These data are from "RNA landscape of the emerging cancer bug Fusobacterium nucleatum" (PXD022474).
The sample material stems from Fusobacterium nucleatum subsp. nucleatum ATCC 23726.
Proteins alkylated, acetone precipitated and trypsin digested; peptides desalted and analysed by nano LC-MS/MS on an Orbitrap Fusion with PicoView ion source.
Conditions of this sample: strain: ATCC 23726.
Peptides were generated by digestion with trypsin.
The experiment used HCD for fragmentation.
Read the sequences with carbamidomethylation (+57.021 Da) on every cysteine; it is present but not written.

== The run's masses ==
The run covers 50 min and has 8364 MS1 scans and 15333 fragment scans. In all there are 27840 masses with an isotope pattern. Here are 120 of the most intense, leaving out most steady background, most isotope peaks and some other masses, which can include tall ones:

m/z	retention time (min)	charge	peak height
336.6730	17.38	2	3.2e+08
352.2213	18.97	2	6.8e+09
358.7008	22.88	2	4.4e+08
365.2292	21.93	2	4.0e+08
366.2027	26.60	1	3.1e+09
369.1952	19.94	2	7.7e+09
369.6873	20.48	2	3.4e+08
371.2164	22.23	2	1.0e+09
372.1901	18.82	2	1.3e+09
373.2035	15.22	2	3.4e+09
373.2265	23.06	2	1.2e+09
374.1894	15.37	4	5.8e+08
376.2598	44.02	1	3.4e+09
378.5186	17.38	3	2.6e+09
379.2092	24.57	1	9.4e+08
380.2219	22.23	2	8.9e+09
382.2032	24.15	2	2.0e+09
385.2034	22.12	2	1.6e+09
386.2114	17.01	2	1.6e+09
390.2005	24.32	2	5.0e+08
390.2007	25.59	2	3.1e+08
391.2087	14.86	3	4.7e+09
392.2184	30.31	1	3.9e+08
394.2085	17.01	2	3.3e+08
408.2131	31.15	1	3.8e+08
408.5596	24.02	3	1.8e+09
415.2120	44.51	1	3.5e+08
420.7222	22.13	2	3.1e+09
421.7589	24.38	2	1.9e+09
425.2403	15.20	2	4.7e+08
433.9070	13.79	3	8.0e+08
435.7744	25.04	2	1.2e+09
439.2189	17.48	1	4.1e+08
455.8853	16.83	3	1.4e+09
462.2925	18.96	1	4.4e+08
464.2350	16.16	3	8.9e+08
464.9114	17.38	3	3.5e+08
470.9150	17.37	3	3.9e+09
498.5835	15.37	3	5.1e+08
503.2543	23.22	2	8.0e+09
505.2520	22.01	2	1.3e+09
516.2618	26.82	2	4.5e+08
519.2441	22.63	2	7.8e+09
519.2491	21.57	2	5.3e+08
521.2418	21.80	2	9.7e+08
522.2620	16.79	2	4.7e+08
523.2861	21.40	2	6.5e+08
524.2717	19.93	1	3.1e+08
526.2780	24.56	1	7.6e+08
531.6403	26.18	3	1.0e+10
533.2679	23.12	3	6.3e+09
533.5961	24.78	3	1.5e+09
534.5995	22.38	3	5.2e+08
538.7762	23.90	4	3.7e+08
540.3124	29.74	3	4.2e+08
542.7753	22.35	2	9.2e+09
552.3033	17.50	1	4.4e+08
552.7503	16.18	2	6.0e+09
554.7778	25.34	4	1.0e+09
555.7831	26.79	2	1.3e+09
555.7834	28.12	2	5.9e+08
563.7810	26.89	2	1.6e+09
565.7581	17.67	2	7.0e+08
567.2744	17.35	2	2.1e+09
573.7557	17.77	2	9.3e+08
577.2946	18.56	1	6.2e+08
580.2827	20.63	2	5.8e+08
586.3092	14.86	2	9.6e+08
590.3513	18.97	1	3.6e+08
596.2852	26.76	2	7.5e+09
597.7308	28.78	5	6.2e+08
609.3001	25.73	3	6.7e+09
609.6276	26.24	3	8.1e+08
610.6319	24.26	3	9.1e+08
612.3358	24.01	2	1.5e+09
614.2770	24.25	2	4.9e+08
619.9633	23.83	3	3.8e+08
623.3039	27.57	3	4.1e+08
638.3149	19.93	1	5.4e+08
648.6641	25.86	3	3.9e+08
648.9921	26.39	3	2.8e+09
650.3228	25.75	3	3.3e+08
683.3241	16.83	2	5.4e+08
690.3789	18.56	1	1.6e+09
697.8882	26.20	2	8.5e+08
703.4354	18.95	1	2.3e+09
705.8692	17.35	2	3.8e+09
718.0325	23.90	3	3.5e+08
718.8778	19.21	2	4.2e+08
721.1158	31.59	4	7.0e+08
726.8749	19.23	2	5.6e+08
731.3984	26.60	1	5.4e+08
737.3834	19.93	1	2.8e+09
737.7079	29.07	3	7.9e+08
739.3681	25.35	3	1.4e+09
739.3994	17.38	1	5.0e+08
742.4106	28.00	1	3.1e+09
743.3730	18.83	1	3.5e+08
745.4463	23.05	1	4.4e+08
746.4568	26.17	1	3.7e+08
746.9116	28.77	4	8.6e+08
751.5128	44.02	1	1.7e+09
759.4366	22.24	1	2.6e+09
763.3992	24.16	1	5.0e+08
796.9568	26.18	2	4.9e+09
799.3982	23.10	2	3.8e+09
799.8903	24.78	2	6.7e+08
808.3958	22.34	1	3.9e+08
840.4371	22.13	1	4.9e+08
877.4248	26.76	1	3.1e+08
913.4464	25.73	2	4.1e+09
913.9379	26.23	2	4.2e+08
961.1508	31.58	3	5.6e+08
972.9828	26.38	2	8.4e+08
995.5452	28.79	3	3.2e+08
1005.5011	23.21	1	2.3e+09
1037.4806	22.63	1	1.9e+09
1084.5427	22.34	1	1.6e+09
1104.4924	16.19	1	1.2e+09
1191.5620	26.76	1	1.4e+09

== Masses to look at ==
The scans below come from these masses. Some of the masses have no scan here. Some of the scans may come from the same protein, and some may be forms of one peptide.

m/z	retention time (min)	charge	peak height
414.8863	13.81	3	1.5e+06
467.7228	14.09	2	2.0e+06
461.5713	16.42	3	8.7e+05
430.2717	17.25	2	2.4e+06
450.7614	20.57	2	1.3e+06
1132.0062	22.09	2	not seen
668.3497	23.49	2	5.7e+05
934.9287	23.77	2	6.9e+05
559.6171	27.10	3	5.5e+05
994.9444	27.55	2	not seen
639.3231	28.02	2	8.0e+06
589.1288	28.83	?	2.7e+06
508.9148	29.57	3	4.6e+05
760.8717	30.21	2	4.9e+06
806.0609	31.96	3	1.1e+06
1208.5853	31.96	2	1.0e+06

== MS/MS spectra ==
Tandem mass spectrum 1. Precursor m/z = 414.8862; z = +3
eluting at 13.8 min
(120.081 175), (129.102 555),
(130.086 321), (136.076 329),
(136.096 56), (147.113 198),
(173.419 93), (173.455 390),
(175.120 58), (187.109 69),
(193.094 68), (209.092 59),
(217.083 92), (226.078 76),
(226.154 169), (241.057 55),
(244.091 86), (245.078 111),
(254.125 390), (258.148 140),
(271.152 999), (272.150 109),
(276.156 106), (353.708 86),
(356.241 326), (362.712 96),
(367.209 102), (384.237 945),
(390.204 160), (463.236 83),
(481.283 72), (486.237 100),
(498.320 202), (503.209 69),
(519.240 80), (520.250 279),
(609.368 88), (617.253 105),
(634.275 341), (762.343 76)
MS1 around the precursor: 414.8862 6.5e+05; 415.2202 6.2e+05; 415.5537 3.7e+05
Identified fragments:
y1 +K: 147.113
y2 +E: 276.156
y3 +N: 390.204
y4 +E: 519.240
y5 +D: 634.275
b2 +NR: 271.152
b3 +L: 384.237
b4 +P: 481.283
b6(2+) +KD: 362.712
y1-H2O: 129.102
y1-NH3: 130.086
y2-H2O: 258.148
y5-NH3: 617.253
b2-NH3: 254.125
b3-NH3: 367.209
b6-H2O(2+): 353.708
a3: 356.241
int DE-CO: 217.083
int PK: 226.154
int EN: 244.091
int DE: 245.078
ID: NRLPKDENEK, almost certain, 99%
From: Uncharacterized protein (HMPREF0397_1798, D5RF13)

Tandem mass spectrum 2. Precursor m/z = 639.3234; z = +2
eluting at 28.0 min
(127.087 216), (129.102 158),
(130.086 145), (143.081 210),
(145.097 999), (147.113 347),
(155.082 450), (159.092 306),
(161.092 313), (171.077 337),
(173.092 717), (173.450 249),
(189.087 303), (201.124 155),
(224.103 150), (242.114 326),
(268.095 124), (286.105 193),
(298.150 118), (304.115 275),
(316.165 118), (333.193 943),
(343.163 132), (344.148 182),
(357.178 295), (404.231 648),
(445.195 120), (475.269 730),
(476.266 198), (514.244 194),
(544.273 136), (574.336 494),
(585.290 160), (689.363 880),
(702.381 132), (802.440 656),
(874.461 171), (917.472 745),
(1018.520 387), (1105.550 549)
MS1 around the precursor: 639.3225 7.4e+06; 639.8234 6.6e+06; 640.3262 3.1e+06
Identified fragments:
y1 +K: 147.113
y2 +W: 333.193
y3 +A: 404.231
y4 +A: 475.269
y5 +V: 574.336
y6 +D: 689.363
y7 +I: 802.440
y8 +D: 917.472
y9 +T: 1018.520
y10 +S: 1105.550
b2 +AT: 173.092
y1-H2O: 129.102
y1-NH3: 130.086
y2-NH3: 316.165
y10-H2O(2+): 544.273
b2-H2O: 155.082
b3-H2O: 242.114
b4-H2O: 343.163
a2: 145.097
int AA: 143.081
int TS-CO: 161.092
int TS-H2O: 171.077
int TS: 189.087
int STD-H2O: 286.105
int STD: 304.115
int DID: 344.148
int DVAA: 357.178
int TDID: 445.195
imm. W: 159.092
ID: ATSTDIDVAAWK, almost certain, 99%
From: Hep/Hag repeat protein (HMPREF0397_0591, D5RBK6)

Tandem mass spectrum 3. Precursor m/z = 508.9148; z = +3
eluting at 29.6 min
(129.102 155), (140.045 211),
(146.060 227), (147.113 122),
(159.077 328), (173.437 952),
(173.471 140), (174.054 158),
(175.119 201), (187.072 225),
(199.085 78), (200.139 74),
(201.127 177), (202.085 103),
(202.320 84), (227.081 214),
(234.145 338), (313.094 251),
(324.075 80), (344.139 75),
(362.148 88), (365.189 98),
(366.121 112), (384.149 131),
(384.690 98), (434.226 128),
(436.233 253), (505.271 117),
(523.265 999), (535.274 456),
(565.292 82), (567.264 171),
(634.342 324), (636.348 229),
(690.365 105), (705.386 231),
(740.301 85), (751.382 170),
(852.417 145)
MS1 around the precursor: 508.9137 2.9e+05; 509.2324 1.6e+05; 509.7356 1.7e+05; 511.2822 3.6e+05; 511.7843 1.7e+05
Identified fragments:
y1 +R: 175.119
y2 +W(kyn): 365.189
y3 +A: 436.233
y4 +S: 523.265
y5 +I: 636.348
y6 +D: 751.382
y7 +T: 852.417
b2 +DA: 187.072
a2: 159.077
ID: DASNLTATDISAW(kyn)R, highly likely, 90%
From: Hep/Hag repeat protein (HMPREF0397_0591, D5RBK6)

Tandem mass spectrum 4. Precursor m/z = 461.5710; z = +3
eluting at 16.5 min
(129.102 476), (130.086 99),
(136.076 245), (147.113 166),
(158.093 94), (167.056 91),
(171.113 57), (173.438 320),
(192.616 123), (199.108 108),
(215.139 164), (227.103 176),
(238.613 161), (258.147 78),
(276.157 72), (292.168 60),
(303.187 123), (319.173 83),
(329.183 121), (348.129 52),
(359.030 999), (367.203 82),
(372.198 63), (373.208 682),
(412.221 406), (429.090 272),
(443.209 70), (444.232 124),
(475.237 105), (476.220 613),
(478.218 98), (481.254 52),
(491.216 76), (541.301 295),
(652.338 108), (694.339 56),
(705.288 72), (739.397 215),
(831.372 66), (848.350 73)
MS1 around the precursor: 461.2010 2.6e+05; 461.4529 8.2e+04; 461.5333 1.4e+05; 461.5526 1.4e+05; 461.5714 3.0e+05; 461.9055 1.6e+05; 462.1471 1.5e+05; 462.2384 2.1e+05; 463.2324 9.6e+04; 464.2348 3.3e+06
Identified fragments:
y1 +K: 147.113
y2 +E: 276.157
y3 +P: 373.208
y5 +PA: 541.301
y7 +PT: 739.397
b2 +KE: 258.147
b3 +A: 329.183
b4 +M(ox): 476.220
b4(2+): 238.613
y1-H2O: 129.102
y1-NH3: 130.086
b4-CH4SO: 412.221
ID: KEAM(ox)PAPTPAPEK, more likely than not, 75% or other, less likely, 25%

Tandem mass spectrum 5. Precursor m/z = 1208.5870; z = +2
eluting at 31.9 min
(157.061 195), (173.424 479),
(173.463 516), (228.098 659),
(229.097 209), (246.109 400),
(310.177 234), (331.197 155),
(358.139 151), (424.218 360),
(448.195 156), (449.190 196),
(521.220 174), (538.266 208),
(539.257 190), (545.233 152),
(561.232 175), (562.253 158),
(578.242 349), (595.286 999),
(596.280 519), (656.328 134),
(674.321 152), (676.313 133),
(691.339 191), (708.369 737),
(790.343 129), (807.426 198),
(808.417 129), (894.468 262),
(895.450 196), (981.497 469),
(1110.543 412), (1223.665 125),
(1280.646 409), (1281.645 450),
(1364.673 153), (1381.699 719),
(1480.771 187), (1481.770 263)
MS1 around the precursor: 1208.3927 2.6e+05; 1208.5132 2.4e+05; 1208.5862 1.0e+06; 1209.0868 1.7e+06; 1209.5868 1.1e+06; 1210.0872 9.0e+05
Identified fragments:
y2 +YK: 310.177
y3 +N: 424.218
y4 +N: 538.266
y5 +G: 595.286
y6 +L: 708.369
y7 +V: 807.426
y8 +S: 894.468
y9 +S: 981.497
y10 +E: 1110.543
y12 +GL: 1280.646
y13 +T: 1381.699
y13(2+): 691.339
y14 +V: 1480.771
b3 +SSA: 246.109
y13-NH3: 1364.673
b2-H2O: 157.061
b3-H2O: 228.098
b8-NH3: 790.343
y12 M+1: 1281.645
y14 M+1: 1481.770
ID: SSAIGYNNEVTGLESSVLGNNYK, almost certain, 99%
From: Hep/Hag repeat protein (HMPREF0397_0591, D5RBK6)

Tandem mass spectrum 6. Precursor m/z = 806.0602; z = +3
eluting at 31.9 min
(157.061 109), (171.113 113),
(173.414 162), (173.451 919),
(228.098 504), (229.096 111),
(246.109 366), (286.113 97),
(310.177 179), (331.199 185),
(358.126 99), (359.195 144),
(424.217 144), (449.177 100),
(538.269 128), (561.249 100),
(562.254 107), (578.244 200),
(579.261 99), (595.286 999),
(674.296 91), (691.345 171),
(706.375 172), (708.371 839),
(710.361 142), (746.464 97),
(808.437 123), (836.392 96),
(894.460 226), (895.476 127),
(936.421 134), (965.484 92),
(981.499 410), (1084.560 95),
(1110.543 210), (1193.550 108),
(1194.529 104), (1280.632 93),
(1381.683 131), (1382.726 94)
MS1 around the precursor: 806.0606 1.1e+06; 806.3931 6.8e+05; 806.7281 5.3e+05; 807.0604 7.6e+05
The same neutral mass as scan 5, at another charge and at about the same time. Recurring here: scan 5's y5, y6, y8, y9, y10, y12, y13 and y13(2+).
Identified fragments:
y2 +YK: 310.177
y3 +N: 424.217
y4 +N: 538.269
y5 +G: 595.286
y6 +L: 708.371
y8 +SV: 894.460
y9 +S: 981.499
y10 +E: 1110.543
y12 +GL: 1280.632
y13 +T: 1381.683
y13(2+): 691.345
b3 +SSA: 246.109
b4 +I: 359.195
b9: 936.421
b12 +VTG: 1193.550
b2-H2O: 157.061
b3-H2O: 228.098
a4: 331.199
int IG: 171.113
int NN: 229.096
int GNN: 286.113
int GYNN: 449.177
ID: SSAIGYNNEVTGLESSVLGNNYK, almost certain, 99%
From: Hep/Hag repeat protein (HMPREF0397_0591, D5RBK6)

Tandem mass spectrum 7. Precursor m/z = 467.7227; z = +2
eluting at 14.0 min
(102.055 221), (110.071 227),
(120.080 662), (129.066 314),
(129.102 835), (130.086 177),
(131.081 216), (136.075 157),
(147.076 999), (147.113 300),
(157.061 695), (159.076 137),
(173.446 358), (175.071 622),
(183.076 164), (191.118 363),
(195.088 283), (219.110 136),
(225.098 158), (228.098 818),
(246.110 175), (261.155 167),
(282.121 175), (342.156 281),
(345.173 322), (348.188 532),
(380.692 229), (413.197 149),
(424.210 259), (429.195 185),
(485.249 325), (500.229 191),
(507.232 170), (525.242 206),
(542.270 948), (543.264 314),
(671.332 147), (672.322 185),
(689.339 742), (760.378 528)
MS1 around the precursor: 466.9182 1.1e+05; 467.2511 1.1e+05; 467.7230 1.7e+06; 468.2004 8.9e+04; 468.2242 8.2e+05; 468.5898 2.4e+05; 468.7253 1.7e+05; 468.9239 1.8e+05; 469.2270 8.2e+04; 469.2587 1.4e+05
Identified fragments:
y1 +K: 147.113
y2 +N: 261.155
y3 +S: 348.188
y4 +H: 485.249
y5 +G: 542.270
y6 +F: 689.339
y6(2+): 345.173
y7 +A: 760.378
y7(2+): 380.692
y8(2+) +S: 424.210
b2 +SS: 175.071
b3 +A: 246.110
y1-H2O: 129.102
y1-NH3: 130.086
y5-NH3: 525.242
y6-H2O: 671.332
y6-NH3: 672.322
b2-H2O: 157.061
b3-H2O: 228.098
a2: 147.076
int SA-CO: 131.081
int SA: 159.076
int GH: 195.088
int HS: 225.098
int GHS: 282.121
int FGH: 342.156
int AFGH: 413.197
imm. H: 110.071
imm. F: 120.080
ID: SSAFGHSNK, almost certain, 99%
From: Hep/Hag repeat protein (HMPREF0397_0591, D5RBK6)

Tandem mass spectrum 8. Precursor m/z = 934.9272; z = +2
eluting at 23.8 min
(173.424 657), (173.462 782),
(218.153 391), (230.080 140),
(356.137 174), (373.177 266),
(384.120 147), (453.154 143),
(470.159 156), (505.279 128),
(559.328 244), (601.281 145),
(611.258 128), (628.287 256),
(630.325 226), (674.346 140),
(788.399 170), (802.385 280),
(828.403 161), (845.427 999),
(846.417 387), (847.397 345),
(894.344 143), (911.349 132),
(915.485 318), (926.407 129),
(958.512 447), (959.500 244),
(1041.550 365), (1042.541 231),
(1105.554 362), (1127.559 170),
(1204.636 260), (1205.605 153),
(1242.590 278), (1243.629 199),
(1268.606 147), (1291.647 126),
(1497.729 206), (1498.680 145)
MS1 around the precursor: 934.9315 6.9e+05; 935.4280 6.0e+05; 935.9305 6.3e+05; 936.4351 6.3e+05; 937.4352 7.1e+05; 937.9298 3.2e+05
Identified fragments:
y2 +AK: 218.153
y5 +NNI: 559.328
y6 +D: 674.346
y7 +N: 788.399
y8 +G: 845.427
y9 +I: 958.512
y10 +M(ox): 1105.554
y11 +Y: 1268.606
b9: 911.349
y8-NH3: 828.403
y10-CH4SO: 1041.550
y12-CH4SO: 1291.647
b9-NH3: 894.344
parent-NH3(2+): 926.407
int N(deam)GG: 230.080
ID: IN(deam)GGGNSYM(ox)IGNDNNIAK, highly likely, 85% or INGGGN(deam)SYM(ox)IGNDNNIAK, less likely, 5%
From: Hep/Hag repeat protein (HMPREF0397_0591, D5RBK6)

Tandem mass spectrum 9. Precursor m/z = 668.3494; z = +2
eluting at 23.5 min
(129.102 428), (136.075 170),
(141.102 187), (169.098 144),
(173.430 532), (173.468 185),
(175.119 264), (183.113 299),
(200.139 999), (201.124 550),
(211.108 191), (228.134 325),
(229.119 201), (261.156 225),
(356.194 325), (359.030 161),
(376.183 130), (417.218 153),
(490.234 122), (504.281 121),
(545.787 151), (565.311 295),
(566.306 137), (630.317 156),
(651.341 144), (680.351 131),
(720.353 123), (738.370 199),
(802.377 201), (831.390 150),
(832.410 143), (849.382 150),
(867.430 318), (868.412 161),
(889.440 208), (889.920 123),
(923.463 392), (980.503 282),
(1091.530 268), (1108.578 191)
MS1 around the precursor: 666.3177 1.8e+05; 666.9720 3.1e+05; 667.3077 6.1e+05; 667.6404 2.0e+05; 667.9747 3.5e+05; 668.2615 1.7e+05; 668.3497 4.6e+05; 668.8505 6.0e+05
Identified fragments:
y2 +NK: 261.156
y3 +D: 376.183
y4 +K: 504.281
y5 +F: 651.341
y6 +S: 738.370
y7 +E: 867.430
y8 +I: 980.503
y9 +Q: 1108.578
b2 +NI: 228.134
b3 +Q: 356.194
b7: 832.410
y1-H2O: 129.102
y9-NH3: 1091.530
y9-H2O(2+): 545.787
b2-NH3: 211.108
a2: 200.139
ID: NIQIESFKDNK, almost certain, 99%
From: Methyltransferase domain-containing protein (HMPREF0397_1389, D5RDV4)

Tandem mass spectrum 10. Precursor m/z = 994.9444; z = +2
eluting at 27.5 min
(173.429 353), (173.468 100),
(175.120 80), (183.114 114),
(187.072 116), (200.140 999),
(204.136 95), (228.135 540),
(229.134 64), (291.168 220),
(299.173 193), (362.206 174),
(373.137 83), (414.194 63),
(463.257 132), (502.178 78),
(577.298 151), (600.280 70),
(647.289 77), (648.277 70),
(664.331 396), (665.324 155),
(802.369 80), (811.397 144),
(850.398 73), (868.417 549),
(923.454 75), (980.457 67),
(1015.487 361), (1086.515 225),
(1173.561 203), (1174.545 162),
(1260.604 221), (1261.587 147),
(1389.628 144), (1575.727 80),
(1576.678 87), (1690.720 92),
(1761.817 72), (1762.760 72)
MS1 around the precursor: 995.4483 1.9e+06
Identified fragments:
y2 +GK: 204.136
y3 +S: 291.168
y4 +A: 362.206
y5 +T: 463.257
y6 +N: 577.298
y7 +S: 664.331
y8 +F: 811.397
y9 +G: 868.417
y10 +F: 1015.487
y11 +A: 1086.515
y12 +S: 1173.561
y13 +S: 1260.604
y14 +E: 1389.628
y17 +DGE: 1690.720
b2 +NI: 228.135
b3 +A: 299.173
b4 +D: 414.194
y9-H2O: 850.398
a2: 200.140
int AD: 187.072
int ADGE: 373.137
ID: NIADGEESSAFGFSNTASGK, almost certain, 99%
From: Hep/Hag repeat protein (HMPREF0397_0591, D5RBK6)

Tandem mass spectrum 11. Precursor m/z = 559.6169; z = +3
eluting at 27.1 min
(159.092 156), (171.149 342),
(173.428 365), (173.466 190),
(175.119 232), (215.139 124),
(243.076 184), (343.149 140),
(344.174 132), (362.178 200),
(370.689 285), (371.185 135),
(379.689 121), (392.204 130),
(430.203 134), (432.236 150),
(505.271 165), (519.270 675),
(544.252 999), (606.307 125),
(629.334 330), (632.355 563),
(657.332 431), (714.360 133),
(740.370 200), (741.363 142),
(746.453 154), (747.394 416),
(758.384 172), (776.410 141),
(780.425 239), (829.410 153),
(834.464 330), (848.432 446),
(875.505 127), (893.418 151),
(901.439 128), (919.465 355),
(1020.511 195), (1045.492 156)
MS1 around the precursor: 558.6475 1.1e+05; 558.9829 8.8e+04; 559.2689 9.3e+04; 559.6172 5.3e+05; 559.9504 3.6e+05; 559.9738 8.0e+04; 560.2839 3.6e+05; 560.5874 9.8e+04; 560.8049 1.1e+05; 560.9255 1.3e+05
Identified fragments:
y1 +R: 175.119
y3 +AW: 432.236
y4 +S: 519.270
y5 +I: 632.355
y7 +TD: 848.432
y8 +A: 919.465
y9 +T: 1020.511
b4: 430.203
b5 +N: 544.252
b6 +L: 657.332
b7 +T: 758.384
b7(2+): 379.689
b8 +A: 829.410
b10 +TD: 1045.492
y2-NH3: 344.174
y8-H2O: 901.439
b7-H2O: 740.370
b7-NH3: 741.363
b7-H2O(2+): 370.689
b7-NH3(2+): 371.185
a6: 629.334
int LT: 215.139
imm. W: 159.092
ID: RDASNLTATDISAWR, almost certain, 99%
From: Hep/Hag repeat protein (HMPREF0397_0591, D5RBK6)

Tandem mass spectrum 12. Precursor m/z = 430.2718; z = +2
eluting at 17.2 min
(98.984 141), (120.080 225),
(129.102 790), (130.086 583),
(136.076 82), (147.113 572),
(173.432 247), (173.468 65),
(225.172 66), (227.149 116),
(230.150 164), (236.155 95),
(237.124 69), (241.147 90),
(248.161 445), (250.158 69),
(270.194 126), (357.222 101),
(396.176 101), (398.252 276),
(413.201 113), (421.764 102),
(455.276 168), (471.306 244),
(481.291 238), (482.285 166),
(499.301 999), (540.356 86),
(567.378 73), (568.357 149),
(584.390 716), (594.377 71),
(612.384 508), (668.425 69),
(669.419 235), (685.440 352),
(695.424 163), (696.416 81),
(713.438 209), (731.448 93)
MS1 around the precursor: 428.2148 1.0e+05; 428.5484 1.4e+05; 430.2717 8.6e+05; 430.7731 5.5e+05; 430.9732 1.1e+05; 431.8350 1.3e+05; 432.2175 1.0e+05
Identified fragments:
y1 +K: 147.113
y2 +T: 248.161
b4: 499.301
b4(2+): 250.158
b5 +I: 612.384
b6 +T: 713.438
b6(2+): 357.222
y1-H2O: 129.102
y1-NH3: 130.086
y2-H2O: 230.150
y6-H2O: 685.440
b4-H2O: 481.291
b4-H2O(2+): 241.147
b5-H2O: 594.377
b6-H2O: 695.424
b6-NH3: 696.416
a4: 471.306
a5: 584.390
parent-NH3(2+): 421.764
ID: RKVDITK, less likely, 30% or other, more likely than not, 70%
From: Signal peptide peptidase SppA (HMPREF3221_00525, A0A133P6Z3), if the peptide is right

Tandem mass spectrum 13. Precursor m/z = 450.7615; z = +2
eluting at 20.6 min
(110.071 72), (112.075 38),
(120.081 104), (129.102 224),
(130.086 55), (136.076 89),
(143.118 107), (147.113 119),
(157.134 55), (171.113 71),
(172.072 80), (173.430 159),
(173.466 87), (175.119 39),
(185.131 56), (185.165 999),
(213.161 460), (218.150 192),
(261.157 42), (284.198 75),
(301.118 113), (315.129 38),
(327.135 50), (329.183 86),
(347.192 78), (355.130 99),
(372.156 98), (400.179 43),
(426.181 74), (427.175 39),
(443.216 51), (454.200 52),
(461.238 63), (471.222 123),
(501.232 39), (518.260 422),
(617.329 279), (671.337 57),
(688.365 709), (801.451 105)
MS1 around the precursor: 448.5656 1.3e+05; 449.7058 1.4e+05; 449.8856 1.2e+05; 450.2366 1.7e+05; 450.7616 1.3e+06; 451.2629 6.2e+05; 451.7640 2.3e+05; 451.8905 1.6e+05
Identified fragments:
y1 +K: 147.113
y2 +A: 218.150
y3 +E: 347.192
y4 +N: 461.238
y5 +G: 518.260
y6 +V: 617.329
y7 +A: 688.365
y8 +L: 801.451
b2 +VL: 213.161
b3 +A: 284.198
y1-H2O: 129.102
y1-NH3: 130.086
y3-H2O: 329.183
y5-NH3: 501.232
y7-NH3: 671.337
a2: 185.165
int AV-CO: 143.118
int LA-CO: 157.134
int AV: 171.113
int GN: 172.072
int LA: 185.131
int GNE: 301.118
int NEA: 315.129
int GNEA: 372.156
ID: VLAVGNEAK, almost certain, 99%
From: Cell shape-determining protein MreB (ppx2, D5RB70)

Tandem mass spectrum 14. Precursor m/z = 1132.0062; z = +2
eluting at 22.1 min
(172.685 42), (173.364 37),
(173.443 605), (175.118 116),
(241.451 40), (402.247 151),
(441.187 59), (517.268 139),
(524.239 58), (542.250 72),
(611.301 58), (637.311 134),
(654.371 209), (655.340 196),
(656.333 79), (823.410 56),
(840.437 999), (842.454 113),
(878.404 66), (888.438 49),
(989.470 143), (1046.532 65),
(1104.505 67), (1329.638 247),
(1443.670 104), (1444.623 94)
Identified fragments: nothing assigned
ID: unassigned

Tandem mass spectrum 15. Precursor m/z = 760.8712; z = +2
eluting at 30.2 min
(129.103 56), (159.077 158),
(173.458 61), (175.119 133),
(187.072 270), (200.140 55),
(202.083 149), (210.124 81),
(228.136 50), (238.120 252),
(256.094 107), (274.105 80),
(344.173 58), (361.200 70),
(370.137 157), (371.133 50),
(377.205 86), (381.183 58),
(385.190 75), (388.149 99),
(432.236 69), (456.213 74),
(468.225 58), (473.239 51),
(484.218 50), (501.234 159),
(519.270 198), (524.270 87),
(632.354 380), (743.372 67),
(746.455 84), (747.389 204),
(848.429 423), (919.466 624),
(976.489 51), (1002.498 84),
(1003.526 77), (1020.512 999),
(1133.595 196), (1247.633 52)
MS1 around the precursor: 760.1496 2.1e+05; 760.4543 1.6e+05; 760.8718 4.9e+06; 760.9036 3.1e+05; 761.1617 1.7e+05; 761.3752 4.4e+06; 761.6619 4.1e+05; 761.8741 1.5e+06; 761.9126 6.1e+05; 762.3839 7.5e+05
Compared with scan 3, this peptide measures about 3.99 Da lighter. The peaks in common include that scan's b2 and y1. Shifted by that mass: that scan's y2 to 361.200, y3 to 432.236, y4 to 519.270, y5 to 632.354, y6 to 747.389.
Identified fragments:
y1 +R: 175.119
y2 +W: 361.200
y3 +A: 432.236
y4 +S: 519.270
y5 +I: 632.354
y6 +D: 747.389
y7 +T: 848.429
y8 +A: 919.466
y9 +T: 1020.512
y10 +L: 1133.595
y11 +N: 1247.633
b2 +DA: 187.072
b3 +S: 274.105
b4 +N: 388.149
b5 +L: 501.234
y2-NH3: 344.173
y9-H2O: 1002.498
b3-H2O: 256.094
b4-H2O: 370.137
a2: 159.077
a5: 473.239
int NL-CO: 200.140
int SN: 202.083
int NL: 228.136
ID: DASNLTATDISAWR, almost certain, 99%
From: Hep/Hag repeat protein (HMPREF0397_0591, D5RBK6)

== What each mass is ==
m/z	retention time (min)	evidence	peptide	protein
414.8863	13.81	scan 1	NRLPKDENEK	Uncharacterized protein (D5RF13)
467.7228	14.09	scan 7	SSAFGHSNK	Hep/Hag repeat protein (D5RBK6)
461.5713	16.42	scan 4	KEAM(ox)PAPTPAPEK (uncertain)	-
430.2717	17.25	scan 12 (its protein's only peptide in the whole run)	RKVDITK (only a guess)	Signal peptide peptidase SppA (A0A133P6Z3), if the peptide is right (rests on one peptide)
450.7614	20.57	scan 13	VLAVGNEAK	ppx2
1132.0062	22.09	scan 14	unknown	-
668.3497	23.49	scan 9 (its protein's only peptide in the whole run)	NIQIESFKDNK	Methyltransferase domain-containing protein (D5RDV4) (rests on one peptide)
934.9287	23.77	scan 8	IN(deam)GGGNSYM(ox)IGNDNNIAK	Hep/Hag repeat protein (D5RBK6)
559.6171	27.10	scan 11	RDASNLTATDISAWR	Hep/Hag repeat protein (D5RBK6)
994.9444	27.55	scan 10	NIADGEESSAFGFSNTASGK	Hep/Hag repeat protein (D5RBK6)
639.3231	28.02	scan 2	ATSTDIDVAAWK	Hep/Hag repeat protein (D5RBK6)
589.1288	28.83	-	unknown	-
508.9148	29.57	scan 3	DASNLTATDISAW(kyn)R	Hep/Hag repeat protein (D5RBK6)
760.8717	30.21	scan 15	DASNLTATDISAWR	Hep/Hag repeat protein (D5RBK6)
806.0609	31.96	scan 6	SSAIGYNNEVTGLESSVLGNNYK	Hep/Hag repeat protein (D5RBK6)
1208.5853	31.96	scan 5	SSAIGYNNEVTGLESSVLGNNYK	Hep/Hag repeat protein (D5RBK6)

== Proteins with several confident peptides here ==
- Scans 2, 3, 5, 6, 7, 8, 10, 11 and 15: 7 peptides of Hep/Hag repeat protein (HMPREF0397_0591, D5RBK6). These scans cover residues 73-92, 94-102, 108-130, 154-171, 250-261 and 279-293 of its 617 residues.